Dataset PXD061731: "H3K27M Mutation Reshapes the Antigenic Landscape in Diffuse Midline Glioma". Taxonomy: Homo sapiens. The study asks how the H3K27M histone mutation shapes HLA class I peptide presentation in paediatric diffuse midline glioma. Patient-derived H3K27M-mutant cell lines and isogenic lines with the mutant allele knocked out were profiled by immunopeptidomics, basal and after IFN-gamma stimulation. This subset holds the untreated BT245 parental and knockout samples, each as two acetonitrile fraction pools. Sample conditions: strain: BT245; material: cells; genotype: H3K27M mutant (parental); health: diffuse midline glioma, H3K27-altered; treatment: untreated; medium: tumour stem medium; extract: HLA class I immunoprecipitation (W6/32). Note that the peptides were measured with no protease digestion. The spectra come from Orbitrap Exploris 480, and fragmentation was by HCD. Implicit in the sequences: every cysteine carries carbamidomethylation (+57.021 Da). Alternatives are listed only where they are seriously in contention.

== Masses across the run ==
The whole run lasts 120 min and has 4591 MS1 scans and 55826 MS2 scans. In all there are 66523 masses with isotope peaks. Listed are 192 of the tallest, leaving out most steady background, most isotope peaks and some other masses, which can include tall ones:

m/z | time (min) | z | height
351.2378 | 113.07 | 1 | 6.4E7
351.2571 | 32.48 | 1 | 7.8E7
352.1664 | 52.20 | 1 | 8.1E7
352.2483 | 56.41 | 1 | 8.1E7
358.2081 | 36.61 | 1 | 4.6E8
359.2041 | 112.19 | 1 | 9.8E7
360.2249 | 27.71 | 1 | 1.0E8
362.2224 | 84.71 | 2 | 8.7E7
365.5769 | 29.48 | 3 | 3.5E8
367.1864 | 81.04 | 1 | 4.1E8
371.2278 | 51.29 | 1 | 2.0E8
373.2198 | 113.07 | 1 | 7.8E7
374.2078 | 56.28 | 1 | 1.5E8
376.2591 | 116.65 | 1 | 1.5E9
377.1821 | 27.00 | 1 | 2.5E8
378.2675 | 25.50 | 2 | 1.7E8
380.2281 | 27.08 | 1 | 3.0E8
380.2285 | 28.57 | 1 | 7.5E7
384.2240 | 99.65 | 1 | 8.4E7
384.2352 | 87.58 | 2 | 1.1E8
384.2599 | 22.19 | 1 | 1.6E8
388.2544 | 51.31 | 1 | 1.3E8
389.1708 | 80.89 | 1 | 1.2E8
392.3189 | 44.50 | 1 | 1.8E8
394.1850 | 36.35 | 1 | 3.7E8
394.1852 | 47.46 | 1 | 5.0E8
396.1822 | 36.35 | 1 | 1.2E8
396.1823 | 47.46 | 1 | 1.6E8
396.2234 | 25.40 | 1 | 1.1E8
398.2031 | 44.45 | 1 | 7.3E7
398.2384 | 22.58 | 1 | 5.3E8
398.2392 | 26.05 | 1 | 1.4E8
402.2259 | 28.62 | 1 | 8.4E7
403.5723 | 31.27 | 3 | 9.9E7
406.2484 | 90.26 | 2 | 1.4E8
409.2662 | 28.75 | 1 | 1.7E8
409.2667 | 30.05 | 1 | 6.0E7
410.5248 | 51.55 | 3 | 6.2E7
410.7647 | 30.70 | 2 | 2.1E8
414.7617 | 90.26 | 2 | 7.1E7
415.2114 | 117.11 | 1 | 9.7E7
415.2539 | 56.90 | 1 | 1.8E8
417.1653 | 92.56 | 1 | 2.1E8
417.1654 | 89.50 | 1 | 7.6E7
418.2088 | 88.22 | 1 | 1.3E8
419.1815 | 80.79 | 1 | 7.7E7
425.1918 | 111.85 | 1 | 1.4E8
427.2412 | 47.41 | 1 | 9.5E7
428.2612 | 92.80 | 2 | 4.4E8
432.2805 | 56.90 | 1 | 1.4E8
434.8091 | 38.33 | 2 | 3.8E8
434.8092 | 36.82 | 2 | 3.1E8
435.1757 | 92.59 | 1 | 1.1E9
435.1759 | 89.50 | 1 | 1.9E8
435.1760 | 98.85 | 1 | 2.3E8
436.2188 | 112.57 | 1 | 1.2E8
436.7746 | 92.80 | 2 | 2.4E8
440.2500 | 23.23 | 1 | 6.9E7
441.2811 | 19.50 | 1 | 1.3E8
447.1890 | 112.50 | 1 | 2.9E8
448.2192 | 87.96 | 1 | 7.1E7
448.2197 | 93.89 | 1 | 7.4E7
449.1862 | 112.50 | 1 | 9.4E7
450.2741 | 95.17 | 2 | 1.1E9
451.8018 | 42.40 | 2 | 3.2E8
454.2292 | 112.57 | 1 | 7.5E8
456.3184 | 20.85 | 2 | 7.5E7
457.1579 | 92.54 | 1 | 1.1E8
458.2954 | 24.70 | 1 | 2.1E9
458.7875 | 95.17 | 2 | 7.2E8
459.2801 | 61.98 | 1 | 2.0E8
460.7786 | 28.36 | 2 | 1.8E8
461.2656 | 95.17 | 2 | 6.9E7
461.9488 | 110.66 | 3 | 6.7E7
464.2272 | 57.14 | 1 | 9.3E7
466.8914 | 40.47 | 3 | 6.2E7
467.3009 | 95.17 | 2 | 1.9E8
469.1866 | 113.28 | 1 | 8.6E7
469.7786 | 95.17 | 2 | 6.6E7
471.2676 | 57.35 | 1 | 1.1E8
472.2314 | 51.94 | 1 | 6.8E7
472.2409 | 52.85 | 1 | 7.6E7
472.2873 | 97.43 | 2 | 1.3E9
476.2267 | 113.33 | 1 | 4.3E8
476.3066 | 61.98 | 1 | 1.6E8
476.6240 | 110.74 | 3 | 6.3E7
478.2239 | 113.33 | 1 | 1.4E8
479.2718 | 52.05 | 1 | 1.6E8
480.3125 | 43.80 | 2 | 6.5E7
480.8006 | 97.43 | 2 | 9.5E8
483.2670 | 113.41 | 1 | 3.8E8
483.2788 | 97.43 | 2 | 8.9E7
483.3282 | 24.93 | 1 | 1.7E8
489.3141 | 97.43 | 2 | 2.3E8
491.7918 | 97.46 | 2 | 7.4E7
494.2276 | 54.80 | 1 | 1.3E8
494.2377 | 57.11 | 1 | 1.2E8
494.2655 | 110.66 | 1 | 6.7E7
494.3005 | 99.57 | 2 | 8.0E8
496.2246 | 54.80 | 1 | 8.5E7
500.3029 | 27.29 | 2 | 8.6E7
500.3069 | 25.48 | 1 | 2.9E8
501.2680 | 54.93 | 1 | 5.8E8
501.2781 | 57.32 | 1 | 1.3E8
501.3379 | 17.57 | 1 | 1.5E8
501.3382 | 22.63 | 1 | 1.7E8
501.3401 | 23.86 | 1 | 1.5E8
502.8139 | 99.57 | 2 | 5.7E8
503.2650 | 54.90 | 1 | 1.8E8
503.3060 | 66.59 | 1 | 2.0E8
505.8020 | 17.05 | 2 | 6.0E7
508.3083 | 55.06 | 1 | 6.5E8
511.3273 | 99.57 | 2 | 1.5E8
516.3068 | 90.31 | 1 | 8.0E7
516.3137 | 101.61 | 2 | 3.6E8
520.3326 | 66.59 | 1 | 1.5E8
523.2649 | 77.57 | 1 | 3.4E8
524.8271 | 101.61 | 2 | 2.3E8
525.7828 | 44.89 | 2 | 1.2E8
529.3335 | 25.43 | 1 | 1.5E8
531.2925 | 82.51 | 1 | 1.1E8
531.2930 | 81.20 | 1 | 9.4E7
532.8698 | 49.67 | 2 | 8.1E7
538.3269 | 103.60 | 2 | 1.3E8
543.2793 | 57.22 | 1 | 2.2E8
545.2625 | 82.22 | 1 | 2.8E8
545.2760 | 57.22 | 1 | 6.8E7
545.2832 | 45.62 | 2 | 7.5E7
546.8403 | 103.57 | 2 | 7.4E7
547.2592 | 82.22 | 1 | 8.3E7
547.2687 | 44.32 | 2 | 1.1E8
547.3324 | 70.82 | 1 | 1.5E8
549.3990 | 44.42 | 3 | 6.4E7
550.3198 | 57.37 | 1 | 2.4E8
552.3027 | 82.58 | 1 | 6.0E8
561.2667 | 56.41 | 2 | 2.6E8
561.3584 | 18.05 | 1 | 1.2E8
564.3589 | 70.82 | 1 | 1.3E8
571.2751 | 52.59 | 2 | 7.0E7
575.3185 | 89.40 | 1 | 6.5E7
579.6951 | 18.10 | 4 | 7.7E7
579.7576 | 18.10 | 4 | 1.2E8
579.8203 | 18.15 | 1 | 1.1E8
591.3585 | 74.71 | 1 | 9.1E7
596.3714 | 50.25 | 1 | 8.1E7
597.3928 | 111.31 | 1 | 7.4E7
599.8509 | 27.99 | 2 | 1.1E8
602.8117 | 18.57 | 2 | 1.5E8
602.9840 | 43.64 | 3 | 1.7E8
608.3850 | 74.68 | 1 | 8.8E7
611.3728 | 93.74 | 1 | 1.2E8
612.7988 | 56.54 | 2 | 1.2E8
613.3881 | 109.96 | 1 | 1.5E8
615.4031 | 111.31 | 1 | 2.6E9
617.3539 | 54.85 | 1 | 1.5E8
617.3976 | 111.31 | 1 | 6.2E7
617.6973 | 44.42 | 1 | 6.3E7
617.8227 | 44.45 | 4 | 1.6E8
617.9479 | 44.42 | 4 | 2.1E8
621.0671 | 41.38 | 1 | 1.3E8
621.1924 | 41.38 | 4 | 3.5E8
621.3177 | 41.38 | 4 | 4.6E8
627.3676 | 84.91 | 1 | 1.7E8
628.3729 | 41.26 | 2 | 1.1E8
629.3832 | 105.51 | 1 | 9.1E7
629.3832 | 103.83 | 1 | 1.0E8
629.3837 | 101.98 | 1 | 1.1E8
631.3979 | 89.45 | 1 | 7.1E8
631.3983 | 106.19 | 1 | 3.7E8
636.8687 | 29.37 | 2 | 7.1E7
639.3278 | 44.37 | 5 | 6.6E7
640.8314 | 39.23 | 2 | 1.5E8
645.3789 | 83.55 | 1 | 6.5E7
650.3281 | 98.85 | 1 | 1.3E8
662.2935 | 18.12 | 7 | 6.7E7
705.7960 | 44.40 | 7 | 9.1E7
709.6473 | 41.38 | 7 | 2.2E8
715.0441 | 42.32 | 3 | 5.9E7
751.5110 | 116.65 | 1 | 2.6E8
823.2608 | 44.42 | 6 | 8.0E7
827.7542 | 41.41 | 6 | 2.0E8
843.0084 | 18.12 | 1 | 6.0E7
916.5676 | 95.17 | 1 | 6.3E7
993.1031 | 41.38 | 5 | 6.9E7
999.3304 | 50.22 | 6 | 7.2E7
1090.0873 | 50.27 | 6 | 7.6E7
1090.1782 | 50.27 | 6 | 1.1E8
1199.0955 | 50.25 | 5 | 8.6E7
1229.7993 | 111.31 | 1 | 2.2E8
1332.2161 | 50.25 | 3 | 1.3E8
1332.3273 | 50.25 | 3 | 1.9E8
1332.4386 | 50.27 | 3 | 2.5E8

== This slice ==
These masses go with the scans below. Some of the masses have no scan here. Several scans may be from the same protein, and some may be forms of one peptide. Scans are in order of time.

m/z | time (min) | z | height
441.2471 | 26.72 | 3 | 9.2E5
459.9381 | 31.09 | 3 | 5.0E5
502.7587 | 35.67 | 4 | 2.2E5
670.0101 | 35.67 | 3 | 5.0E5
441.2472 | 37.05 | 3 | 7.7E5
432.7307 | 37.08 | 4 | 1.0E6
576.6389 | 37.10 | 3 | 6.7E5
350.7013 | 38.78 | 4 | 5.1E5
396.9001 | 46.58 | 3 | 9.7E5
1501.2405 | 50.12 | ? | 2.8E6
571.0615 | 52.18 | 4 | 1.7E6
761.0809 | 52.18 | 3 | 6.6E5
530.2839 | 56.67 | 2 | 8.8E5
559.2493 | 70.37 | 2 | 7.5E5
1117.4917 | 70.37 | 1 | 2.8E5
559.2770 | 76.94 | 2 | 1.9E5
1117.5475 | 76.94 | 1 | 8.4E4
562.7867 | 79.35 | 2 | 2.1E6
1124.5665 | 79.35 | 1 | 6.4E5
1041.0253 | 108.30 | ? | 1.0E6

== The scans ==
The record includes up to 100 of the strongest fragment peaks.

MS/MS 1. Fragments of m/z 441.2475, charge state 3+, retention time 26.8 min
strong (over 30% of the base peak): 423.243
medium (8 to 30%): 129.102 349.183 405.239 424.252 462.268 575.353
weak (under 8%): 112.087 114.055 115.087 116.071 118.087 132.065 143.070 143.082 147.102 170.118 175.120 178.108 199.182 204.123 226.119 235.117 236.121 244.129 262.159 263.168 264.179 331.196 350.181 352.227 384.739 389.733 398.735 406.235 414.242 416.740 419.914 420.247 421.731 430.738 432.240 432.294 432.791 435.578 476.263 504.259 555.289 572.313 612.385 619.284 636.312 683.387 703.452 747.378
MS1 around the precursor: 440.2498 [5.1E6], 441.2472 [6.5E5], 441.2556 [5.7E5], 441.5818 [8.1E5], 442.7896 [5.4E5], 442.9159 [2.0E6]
Best hit: RTM(ox)VDKLLSSR (firm)
Fragment ions:
y4 462.268
y3 349.183
y5 575.353
b5-CH4SO 555.289
b5 619.284
b6-CH4SO 683.387
b6 747.378
precursor-CH4SO+++ isotope 420.247
precursor-CH4SO+++ 419.914
y1 175.120
b4 504.259
b7-H2O++ 421.731
a4 476.263
y6 703.452
b7++ 430.738
precursor-NH3+++ 435.578
y6++ 352.227
imm. R-NH3 112.087

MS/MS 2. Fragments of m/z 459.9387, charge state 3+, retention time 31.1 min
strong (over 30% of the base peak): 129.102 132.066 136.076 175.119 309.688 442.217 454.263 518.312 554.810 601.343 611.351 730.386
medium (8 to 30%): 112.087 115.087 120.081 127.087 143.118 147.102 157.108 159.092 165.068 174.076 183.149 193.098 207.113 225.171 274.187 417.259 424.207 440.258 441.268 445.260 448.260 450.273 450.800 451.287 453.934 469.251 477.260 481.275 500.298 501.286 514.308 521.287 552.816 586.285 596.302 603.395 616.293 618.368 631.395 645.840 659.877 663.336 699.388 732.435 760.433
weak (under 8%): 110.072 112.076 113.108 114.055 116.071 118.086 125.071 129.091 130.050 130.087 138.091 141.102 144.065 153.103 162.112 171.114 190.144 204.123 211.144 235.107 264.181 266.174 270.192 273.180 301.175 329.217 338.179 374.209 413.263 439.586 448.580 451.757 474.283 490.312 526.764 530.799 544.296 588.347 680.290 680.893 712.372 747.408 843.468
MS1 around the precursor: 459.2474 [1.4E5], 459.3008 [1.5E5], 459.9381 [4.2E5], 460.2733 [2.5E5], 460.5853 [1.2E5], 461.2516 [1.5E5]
Best hit: RIFTIESTRVR (firm)
Fragment ions:
precursor-NH3+++ 454.263
y5++ 309.688
y1 175.119
b4 518.312
y10++ 611.351
y5-NH3 601.343
y6-NH3 730.386
y9++ 554.810
b6 760.433
precursor-H2O+++ 453.934
b5 631.395
b9++ 552.816
imm. F 120.081
imm. R-NH3 112.087
b3 417.259
b4-H2O 500.298
y4-NH3 514.308
y1-H2O 157.108
b2-NH3++ 127.087
y2 274.187
y5 618.368
b4-NH3 501.286
a5 603.395
y8++ 481.275
y6 747.408
y4++ 266.174
y5-NH3++ 301.175
a4 490.312
y7-NH3 843.468
b2 270.192
y6++ 374.209
y3-NH3 413.263
b9-NH3++ 544.296

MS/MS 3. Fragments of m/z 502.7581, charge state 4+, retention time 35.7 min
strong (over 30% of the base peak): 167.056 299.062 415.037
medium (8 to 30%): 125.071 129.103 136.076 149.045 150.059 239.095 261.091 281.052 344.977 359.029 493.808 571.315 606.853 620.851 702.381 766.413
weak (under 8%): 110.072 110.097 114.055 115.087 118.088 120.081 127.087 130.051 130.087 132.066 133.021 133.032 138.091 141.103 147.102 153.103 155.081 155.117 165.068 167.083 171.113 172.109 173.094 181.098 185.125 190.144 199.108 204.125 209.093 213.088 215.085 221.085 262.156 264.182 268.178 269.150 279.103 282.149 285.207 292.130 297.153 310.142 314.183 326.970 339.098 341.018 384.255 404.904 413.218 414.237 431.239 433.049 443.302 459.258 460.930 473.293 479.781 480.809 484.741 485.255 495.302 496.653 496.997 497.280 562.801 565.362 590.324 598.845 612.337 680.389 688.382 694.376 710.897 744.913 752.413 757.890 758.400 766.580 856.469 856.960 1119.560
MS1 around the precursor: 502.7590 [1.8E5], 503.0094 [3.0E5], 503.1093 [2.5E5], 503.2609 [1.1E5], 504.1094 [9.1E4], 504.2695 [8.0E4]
Best hit: KRPSAPFRSNVYQPTEM (firm)
Fragment ions:
imm. Y 136.076
b11++ 620.851
y1 150.059
b13++ 766.413
b12++ 702.381
y2-H2O 261.091
b10++ 571.315
b11-NH3++ 612.337
b2-NH3 268.178
b15-H2O++ 856.469
b15-NH3++ 856.960
imm. F 120.081
b11+++ 414.237
b10-NH3++ 562.801
b8+++ 314.183
b2 285.207
y2 279.103
b7+++ 262.156
b13-NH3++ 757.890

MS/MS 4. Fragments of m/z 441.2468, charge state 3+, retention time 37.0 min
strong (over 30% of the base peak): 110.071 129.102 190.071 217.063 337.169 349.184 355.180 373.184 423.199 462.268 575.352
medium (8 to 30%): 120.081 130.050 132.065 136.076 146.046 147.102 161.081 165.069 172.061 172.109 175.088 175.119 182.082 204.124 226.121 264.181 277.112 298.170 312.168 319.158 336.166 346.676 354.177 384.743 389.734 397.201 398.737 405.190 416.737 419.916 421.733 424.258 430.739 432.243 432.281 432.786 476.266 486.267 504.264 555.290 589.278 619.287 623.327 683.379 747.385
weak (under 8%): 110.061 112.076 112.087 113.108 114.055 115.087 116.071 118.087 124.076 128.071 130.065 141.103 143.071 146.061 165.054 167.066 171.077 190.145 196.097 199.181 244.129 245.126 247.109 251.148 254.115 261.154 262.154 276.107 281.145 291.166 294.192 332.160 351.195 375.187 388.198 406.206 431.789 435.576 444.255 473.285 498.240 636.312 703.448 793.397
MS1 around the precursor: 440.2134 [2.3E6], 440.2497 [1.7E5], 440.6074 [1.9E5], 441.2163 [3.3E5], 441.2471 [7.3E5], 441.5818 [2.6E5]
Same precursor as scan 1, but 10 min later. Recurring here: scan 1's b5, b6, b7++, y1, y3, y4, y5 and y6.
Best hit: RTM(ox)VDKLLSSR (firm)
Fragment ions:
y4 462.268
y5 575.352
y3 349.184
b5-CH4SO 555.290
b5 619.287
precursor-CH4SO+++ 419.916
b6 747.385
y1 175.119
b3 405.190
a4 476.266
b4 504.264
b7-H2O++ 421.733
b7++ 430.739
y2-NH3 245.126
y6 703.448
precursor-NH3+++ 435.576
y2 262.154
y3-NH3 332.160
imm. R-NH3 112.087
y4-H2O 444.255

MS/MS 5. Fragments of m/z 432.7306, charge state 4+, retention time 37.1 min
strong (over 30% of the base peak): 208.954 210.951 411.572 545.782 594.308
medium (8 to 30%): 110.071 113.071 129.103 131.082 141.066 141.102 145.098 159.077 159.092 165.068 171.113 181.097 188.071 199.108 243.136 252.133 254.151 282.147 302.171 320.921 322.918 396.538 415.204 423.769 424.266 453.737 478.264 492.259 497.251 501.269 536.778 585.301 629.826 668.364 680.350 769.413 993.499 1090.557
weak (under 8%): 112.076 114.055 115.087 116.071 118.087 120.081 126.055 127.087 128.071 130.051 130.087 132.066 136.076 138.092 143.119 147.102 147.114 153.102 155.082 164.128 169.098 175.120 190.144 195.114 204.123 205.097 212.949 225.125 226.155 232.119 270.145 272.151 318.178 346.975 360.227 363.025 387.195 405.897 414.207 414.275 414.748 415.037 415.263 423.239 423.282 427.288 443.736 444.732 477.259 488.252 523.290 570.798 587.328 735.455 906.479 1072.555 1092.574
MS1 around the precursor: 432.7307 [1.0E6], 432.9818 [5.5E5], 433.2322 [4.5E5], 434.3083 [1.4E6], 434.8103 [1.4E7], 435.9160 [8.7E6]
Best hit: GTIPTAPPSHTGRHLW (firm)
Fragment ions:
y10++ 594.308
y9++ 545.782
imm. H 110.071
y9 1090.557
b3-H2O 254.151
y6 769.413
y10-H2O++ 585.301
imm. W 159.092
y11++ 629.826
int. PTA-H2O 252.133
y5 668.364
a2 131.082
y10+++ 396.538
b2-H2O 141.066
b2 159.077
y7++ 453.737
y8 993.499
y9-H2O++ 536.778
y8++ 497.251
y12++ 680.350
int. PPS 282.147
y1 205.097
y7 906.479
y7-H2O++ 444.732
y8-H2O++ 488.252
int. PTA 270.145
b6-H2O 523.290
y9-H2O 1072.555
y2 318.178

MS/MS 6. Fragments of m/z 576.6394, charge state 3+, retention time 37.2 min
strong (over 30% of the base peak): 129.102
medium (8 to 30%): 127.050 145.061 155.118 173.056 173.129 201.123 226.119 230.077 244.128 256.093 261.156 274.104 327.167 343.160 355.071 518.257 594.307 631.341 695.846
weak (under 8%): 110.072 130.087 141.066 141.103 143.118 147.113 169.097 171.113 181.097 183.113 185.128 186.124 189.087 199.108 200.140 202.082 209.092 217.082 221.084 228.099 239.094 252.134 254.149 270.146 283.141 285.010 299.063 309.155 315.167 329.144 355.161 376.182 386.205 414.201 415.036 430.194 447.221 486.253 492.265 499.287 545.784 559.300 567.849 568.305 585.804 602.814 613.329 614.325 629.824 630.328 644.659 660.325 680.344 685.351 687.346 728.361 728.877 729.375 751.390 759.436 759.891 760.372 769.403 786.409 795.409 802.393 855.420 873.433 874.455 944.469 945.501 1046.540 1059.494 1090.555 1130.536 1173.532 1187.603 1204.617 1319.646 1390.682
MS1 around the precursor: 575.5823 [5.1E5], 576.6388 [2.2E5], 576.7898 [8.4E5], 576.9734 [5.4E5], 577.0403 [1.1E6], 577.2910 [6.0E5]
Same neutral mass as scan 5, in a different charge state and at about the same time. Recurring here: scan 5's y6, y9, y9++, y10++, y11++ and y12++.
Best hit: GTIPTAPPSHTGRHLW (good)
Fragment ions:
y10++ 594.307
y13++ isotope 729.375
imm. H 110.072
y13++ 728.877
y11++ isotope 630.328
b3-H2O 254.149
y9 1090.555
y11++ 629.824
y9++ 545.784
y10 1187.603
y13+++ 486.253
y12++ 680.344
b2-H2O 141.066
y6 769.403
y6-H2O 751.390

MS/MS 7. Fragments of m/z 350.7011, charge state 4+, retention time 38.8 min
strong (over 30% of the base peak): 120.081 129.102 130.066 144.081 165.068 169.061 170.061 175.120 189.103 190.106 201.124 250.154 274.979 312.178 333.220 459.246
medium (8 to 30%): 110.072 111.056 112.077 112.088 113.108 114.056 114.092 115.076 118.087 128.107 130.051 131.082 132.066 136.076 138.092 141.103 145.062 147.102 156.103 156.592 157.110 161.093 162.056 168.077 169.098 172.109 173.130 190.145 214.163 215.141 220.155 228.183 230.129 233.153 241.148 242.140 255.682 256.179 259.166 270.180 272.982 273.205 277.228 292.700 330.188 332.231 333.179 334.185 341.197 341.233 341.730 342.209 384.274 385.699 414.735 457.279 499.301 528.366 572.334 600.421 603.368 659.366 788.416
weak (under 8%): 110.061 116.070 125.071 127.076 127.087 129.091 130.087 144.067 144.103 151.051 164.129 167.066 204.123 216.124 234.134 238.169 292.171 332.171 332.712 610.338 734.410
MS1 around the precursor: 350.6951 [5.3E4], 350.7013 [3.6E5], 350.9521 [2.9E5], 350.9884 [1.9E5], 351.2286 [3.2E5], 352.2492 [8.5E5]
Best hit: RVKDLESLFHR (firm)
Fragment ions:
b2-NH3++ 120.081
y2 312.178
y1 175.120
y3 459.246
b4++ 250.154
y5 659.366
b2 256.179
a2 228.183
imm. H 110.072
y6-H2O++ 385.699
b4-H2O++ 241.148
y2++ 156.592
b4 499.301
b3 384.274
y1-H2O 157.110
y4 572.334
y6 788.416
y3++ 230.129
y5++ 330.188
imm. R-NH3 112.088
b7++ 414.735
b2-H2O 238.169

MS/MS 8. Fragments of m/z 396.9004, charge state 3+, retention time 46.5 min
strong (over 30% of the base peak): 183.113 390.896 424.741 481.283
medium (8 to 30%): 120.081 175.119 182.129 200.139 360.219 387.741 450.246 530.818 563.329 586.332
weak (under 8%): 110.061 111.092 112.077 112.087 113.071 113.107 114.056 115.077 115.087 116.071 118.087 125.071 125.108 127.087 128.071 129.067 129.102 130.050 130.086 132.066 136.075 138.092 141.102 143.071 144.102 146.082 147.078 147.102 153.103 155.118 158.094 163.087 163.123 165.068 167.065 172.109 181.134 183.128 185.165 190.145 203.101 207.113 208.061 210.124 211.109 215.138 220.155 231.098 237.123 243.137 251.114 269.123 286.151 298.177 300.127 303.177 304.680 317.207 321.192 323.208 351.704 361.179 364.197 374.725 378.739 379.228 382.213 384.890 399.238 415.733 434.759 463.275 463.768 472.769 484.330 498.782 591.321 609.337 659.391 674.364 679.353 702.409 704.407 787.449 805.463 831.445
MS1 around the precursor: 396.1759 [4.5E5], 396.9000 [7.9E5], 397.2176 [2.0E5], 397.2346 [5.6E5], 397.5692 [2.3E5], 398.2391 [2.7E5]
Best hit: QVLERLFQR (firm)
Fragment ions:
y7++ 481.283
precursor-H2O+++ 390.896
y6++ 424.741
y5++ 360.219
y1 175.119
y8++ 530.818
imm. F 120.081
y3 450.246
y4 563.329
a2 200.139
y6-H2O++ 415.733
y2 303.177
y6-NH3 831.445
b2-H2O 210.124
imm. R-NH3 112.087
y2-NH3 286.151
b5-H2O++ 304.680
y5-NH3 702.409
int. LER 399.238
y7-NH3++ 472.769
b5-NH3 609.337
b2-NH3 211.109
y5-NH3++ 351.704
b8-H2O++ 498.782
b7-H2O++ 434.759
y1-NH3 158.094
b3-H2O 323.208
y7+++ 321.192

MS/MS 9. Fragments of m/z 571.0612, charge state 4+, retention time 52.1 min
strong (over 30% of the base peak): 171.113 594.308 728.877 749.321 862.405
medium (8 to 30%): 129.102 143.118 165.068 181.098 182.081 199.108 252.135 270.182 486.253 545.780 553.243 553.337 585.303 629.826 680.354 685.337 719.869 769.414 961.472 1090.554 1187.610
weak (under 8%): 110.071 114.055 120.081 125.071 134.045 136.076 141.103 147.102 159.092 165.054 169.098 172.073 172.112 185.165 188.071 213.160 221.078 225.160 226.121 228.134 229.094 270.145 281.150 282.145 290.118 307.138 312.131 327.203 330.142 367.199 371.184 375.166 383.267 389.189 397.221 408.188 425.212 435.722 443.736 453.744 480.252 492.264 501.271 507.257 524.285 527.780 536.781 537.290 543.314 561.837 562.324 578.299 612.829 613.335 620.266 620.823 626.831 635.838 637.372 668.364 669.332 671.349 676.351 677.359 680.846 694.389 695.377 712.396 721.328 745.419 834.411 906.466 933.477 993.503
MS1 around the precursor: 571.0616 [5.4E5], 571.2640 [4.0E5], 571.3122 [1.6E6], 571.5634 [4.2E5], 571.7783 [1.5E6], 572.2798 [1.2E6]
Against scan 6, this peptide measures about 553.32 Da heavier. Recurring here: that scan's y9, y9++, y10, y10++, y11++, y12++, y13++ and y13+++.
Best hit: AVVLNGGTIPTAPPSHTGRHLW (firm)
Fragment ions:
y10++ 594.308
y13++ 728.877
b2 171.113
a2 143.118
y9 1090.554
y11++ 629.826
b3 270.182
y13+++ 486.253
y10 1187.610
y12++ 680.354
y10-H2O++ 585.303
int. PT-H2O 181.098
int. PTA-H2O 252.135
y13-H2O++ 719.869
y9++ 545.780
y6 769.414
int. PT 199.108
b8-H2O 694.389
int. VL-CO 185.165
b8-NH3 695.377
int. AP-CO 141.103
y8 993.503
imm. H 110.071
y7 906.466
y5 668.364
int. PTA 270.145
int. AP 169.098
int. NGGT 330.142
int. VL 213.160
b8 712.396
y19+++ 671.349
b4 383.267
y7++ 453.744
int. NG 172.073
y11-H2O++ 620.823
int. VLN 327.203
imm. W 159.092
int. PPS 282.145
int. LN 228.134
y9-H2O++ 536.781
int. NGG 229.094
int. PTAP 367.199

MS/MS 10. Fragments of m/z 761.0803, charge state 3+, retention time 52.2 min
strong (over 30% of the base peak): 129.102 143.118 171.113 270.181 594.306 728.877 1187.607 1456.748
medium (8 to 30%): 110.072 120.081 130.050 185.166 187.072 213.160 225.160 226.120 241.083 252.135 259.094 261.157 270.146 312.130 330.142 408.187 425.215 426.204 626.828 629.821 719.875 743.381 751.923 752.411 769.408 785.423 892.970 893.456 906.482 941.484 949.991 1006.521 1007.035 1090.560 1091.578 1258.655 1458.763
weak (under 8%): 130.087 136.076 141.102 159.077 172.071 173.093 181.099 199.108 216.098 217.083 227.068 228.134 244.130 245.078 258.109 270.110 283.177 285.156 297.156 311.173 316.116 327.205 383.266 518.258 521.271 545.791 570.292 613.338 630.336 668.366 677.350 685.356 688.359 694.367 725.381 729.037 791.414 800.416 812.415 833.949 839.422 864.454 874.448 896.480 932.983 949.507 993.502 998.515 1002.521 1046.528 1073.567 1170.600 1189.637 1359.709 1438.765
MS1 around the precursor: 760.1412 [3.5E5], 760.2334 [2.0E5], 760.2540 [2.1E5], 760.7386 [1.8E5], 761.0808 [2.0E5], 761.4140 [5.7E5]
The same neutral mass as scan 9, at another charge and at about the same time. Shared peaks include that scan's y7, y8, y9, y9++, y10, y10++, y11++ and y13++.
Best hit: AVVLNGGTIPTAPPSHTGRHLW (firm)
Fragment ions:
y13++ 728.877
b2 171.113
y10 1187.607
y10++ 594.306
b3 270.181
y13 1456.748
a2 143.118
y18++ 949.991
y9 1090.560
y19++ 1006.521
y17++ 892.970
int. VL-CO 185.166
y6 769.408
y11++ 629.821
y14++ 785.423
int. NGGT 330.142
y11 1258.655
y13-H2O++ 719.875
imm. H 110.072
int. PTA-H2O 252.135
y18-NH3++ 941.484
int. VL 213.160
y7 906.482
int. PTA 270.146
y16++ 864.454
y12 1359.709
b4 383.266
int. GGT 216.098
y10-NH3 1170.600
y8 993.502
int. PT-H2O 181.099
int. GT 159.077
int. NG 172.071
int. PT 199.108
int. LNG 285.156
y9++ 545.791
int. TA 173.093
int. VLN 327.205
int. LN 228.134
y5 668.366

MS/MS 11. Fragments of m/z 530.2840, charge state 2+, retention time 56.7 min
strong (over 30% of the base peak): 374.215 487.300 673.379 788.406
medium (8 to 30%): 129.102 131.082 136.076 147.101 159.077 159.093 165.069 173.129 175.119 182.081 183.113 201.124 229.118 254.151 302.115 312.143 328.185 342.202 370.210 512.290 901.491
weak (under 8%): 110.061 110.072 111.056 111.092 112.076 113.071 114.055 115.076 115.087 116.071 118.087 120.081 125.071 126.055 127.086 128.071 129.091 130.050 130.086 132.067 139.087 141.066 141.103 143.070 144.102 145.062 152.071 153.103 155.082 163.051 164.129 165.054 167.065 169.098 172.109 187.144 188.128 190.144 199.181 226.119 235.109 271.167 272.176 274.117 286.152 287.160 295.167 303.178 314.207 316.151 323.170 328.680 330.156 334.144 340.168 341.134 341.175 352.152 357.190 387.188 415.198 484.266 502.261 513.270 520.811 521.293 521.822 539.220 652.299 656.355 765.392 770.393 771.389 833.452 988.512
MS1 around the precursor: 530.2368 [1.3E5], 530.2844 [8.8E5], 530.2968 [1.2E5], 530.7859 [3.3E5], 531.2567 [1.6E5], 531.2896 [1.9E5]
Best hit: ASIDWLAQR (firm)
Fragment ions:
y6 788.406
y5 673.379
y4 487.300
y3 374.215
int. SI-CO 173.129
b2 159.077
y7 901.491
a2 131.082
y1 175.119
int. SI-H2O 183.113
imm. W 159.093
b3-H2O 254.151
int. SI 201.124
int. ID 229.118
int. DW 302.115
y2 303.178
b4 387.188
y3-NH3 357.190
int. SID 316.151
int. IDW 415.198
y2-NH3 286.152
b2-H2O 141.066
int. DW-CO 274.117
y5-NH3++ 328.680
y5-NH3 656.355
y6-H2O 770.393

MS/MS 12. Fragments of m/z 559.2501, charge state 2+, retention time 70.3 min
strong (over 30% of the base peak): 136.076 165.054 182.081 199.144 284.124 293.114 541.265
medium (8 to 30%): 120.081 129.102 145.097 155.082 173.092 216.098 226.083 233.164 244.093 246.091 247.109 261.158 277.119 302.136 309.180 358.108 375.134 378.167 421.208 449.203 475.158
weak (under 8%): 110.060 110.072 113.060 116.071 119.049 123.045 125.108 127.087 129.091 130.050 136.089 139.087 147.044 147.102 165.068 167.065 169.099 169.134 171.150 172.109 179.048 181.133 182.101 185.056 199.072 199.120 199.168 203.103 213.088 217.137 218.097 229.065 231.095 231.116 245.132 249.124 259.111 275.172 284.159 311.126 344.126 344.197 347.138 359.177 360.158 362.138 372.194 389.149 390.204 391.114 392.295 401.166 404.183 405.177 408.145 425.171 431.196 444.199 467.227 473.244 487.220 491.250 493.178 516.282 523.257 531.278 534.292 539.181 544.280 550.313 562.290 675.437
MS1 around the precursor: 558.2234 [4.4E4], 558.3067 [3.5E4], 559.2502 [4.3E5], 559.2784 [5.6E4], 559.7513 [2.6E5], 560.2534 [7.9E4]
Best hit: ATEFIMNEY (firm)
Fragment ions:
imm. Y 136.076
y1 182.081
b3-H2O 284.124
y2-H2O 293.114
b2-H2O 155.082
b3 302.136
b2 173.092
b4 449.203
a2 145.097
imm. F 120.081
int. MNE 375.134
int. TEF 378.167
a4 421.208
int. EFI 390.204
b5-H2O 544.280
b5 562.290
a5 534.292
b4-H2O 431.196
int. EFI-H2O 372.194
int. IMN 359.177
y2 311.126
y4-NH3 539.181
int. TEFI 491.250
y3 425.171
y3-NH3 408.145
int. TEF-H2O 360.158

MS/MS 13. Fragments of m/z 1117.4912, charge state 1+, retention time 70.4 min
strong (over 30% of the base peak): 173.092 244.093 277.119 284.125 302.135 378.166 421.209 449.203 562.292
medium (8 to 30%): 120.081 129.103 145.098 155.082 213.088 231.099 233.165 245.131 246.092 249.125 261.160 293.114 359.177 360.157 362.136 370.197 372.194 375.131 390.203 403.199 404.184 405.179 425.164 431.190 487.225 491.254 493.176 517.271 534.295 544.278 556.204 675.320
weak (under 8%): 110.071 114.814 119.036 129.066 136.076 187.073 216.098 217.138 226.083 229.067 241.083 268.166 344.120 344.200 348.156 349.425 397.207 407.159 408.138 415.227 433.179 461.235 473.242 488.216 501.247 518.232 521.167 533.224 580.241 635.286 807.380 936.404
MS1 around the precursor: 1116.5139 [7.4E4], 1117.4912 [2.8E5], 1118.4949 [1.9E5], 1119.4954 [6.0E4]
The same neutral mass as scan 12, at another charge and at about the same time. Recurring here: that scan's b2, b3, b4, b5 and y3.
Best hit: ATEFIMNEY (firm)
Fragment ions:
b4 449.203
b3 302.135
a4 421.209
b2 173.092
int. TEF 378.166
b5 562.292
a5 534.295
b4-H2O 431.190
int. MNE 375.131
int. EFI 390.203
imm. F 120.081
b5-H2O 544.278
y2-H2O 293.114
int. IMN 359.177
int. EFI-H2O 372.194
b6-H2O 675.320
int. TEFI 491.254
int. TEF-H2O 360.157
a2 145.098
y3 425.164
y4 556.204
b8 936.404
int. IMNE 488.216
imm. Y 136.076
y3-H2O 407.159
b7 807.380

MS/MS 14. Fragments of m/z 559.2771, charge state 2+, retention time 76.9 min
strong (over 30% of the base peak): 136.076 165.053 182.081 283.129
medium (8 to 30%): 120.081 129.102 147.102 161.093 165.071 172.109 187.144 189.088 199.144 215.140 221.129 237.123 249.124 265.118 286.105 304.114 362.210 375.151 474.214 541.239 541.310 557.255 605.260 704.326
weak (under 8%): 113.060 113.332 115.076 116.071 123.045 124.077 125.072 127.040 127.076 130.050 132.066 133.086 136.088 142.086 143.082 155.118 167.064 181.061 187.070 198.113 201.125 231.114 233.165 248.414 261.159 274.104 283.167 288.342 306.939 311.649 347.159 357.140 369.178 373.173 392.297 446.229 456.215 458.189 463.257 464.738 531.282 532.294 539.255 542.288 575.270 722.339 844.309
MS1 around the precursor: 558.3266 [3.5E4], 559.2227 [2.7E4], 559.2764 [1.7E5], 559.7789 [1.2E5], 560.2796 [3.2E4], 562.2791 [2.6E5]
Best hit: TSDAVTFITY (firm)
Fragment ions:
y1 182.081
y2 283.129
imm. Y 136.076
imm. F 120.081
b4 375.151
a2 161.093
b3 304.114
int. TF 249.124
b7-H2O 704.326
b2 189.088
int. IT 215.140
b6-H2O 557.255
int. TF-CO 221.129
b3-H2O 286.105
int. IT-CO 187.144
y2-H2O 265.118
int. TFI 362.210
b5 474.214
b4-H2O 357.140
int. FI-CO 233.165
b6 575.270
int. VT 201.125
int. TFIT 463.257
int. SDAV 373.173
b7 722.339
int. DA 187.070
int. SDA 274.104
a4 347.159
int. FI 261.159
int. TF-H2O 231.114

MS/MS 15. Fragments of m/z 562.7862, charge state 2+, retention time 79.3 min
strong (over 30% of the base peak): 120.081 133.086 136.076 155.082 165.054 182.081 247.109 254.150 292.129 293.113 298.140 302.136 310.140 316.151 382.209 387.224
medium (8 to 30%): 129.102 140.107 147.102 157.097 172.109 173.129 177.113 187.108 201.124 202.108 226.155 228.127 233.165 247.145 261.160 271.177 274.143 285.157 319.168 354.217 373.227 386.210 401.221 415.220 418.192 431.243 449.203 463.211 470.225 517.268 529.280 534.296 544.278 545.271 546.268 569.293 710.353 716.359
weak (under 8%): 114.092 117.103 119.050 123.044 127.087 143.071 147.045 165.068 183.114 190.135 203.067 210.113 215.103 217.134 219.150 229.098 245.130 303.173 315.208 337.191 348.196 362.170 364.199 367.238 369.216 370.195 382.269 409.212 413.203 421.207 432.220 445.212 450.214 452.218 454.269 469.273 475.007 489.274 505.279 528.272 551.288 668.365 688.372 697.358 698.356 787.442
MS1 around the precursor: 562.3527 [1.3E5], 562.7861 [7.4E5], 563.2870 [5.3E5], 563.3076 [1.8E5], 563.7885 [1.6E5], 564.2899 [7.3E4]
Best hit: LSDVFPGVQY (firm)
Fragment ions:
y1 182.081
y2-H2O 292.129
b3 316.151
y2-NH3 293.113
int. PGVQ 382.209
int. PGV 254.150
imm. Y 136.076
y2 310.140
int. SDV 302.136
a4 387.224
b3-H2O 298.140
imm. F 120.081
b4 415.220
b7 716.359
y4-NH3 449.203
a2 173.129
b2 201.124
b5-H2O 544.278
y6 710.353
int. VFPG 401.221
int. GVQ 285.157
a7 688.372
b7-H2O 698.356
int. DVF 362.170
b2-H2O 183.114
y3 409.212

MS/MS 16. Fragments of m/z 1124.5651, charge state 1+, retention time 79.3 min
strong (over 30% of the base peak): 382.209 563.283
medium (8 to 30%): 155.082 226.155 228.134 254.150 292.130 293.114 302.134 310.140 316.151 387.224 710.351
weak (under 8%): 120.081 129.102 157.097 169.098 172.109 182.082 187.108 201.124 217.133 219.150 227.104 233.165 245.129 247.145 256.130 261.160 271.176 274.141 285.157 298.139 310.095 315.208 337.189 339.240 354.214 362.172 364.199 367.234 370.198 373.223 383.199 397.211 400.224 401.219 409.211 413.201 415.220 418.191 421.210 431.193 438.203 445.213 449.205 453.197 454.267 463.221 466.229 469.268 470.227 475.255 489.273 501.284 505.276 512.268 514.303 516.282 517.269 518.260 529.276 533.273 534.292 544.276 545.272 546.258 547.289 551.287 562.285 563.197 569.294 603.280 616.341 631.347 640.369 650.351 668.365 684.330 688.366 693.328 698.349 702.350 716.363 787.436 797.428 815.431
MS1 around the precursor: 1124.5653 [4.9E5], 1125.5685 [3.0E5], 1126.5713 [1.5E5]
Same neutral mass as scan 15, at another charge and at about the same time. The peaks in common include that scan's b2, b3, b4, b7, y1, y2, y3 and y6.
Best hit: LSDVFPGVQY (firm)
Fragment ions:
y5 563.283
int. PGVQ 382.209
int. PGV 254.150
y2 310.140
y6 710.351
b3 316.151
y2-H2O 292.130
a4 387.224
int. SDV 302.134
b4 415.220
int. SDVF 449.205
y5-NH3 546.258
int. VFPG 401.219
a5 534.292
b5 562.285
b7 716.363
int. GVQ 285.157
b8 815.431
a8 787.436
y3 409.211
b5-H2O 544.276
b7-H2O 698.349
imm. F 120.081
int. DVF 362.172
b8-H2O 797.428
y4 466.229
b2 201.124
y6-NH3 693.328
y1 182.082
a7 688.366

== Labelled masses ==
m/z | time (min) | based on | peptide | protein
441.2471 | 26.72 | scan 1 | RTM(ox)VDKLLSSR | PLK1
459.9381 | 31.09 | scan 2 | RIFTIESTRVR | DYNC1H1
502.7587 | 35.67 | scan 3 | KRPSAPFRSNVYQPTEM | GPRC5B
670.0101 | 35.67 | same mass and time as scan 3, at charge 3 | KRPSAPFRSNVYQPTEM | GPRC5B
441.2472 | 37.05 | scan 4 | RTM(ox)VDKLLSSR | PLK1
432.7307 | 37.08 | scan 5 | GTIPTAPPSHTGRHLW | GPRC5B
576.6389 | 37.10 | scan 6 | GTIPTAPPSHTGRHLW | GPRC5B
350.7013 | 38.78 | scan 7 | RVKDLESLFHR | LMNB2
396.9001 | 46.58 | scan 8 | QVLERLFQR | KCTD15
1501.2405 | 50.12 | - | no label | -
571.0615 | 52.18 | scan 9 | AVVLNGGTIPTAPPSHTGRHLW | GPRC5B
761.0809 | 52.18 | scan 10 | AVVLNGGTIPTAPPSHTGRHLW | GPRC5B
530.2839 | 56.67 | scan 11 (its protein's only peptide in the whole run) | ASIDWLAQR | LSS (rests on one peptide)
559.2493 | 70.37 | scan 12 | ATEFIMNEY | DYNC1H1
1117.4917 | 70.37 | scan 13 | ATEFIMNEY | DYNC1H1
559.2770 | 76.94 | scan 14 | TSDAVTFITY | DYNC1H1
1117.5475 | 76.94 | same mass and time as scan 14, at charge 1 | TSDAVTFITY | DYNC1H1
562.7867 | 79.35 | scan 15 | LSDVFPGVQY | DYNC1H1
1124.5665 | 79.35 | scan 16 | LSDVFPGVQY | DYNC1H1
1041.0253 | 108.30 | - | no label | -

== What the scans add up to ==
- Scans 2, 12, 13, 14, 15 and 16: 4 peptides of Cytoplasmic dynein 1 heavy chain 1 (DYNC1H1, Q14204). These scans cover residues 716-726, 1163-1172, 2161-2170 and 3596-3604 of its 4646 residues.
- Scans 3, 5, 6, 9 and 10: 3 peptides of G-protein coupled receptor family C group 5 member B (GPRC5B, Q9NZH0). These scans cover residues 365-403 of its 403 residues.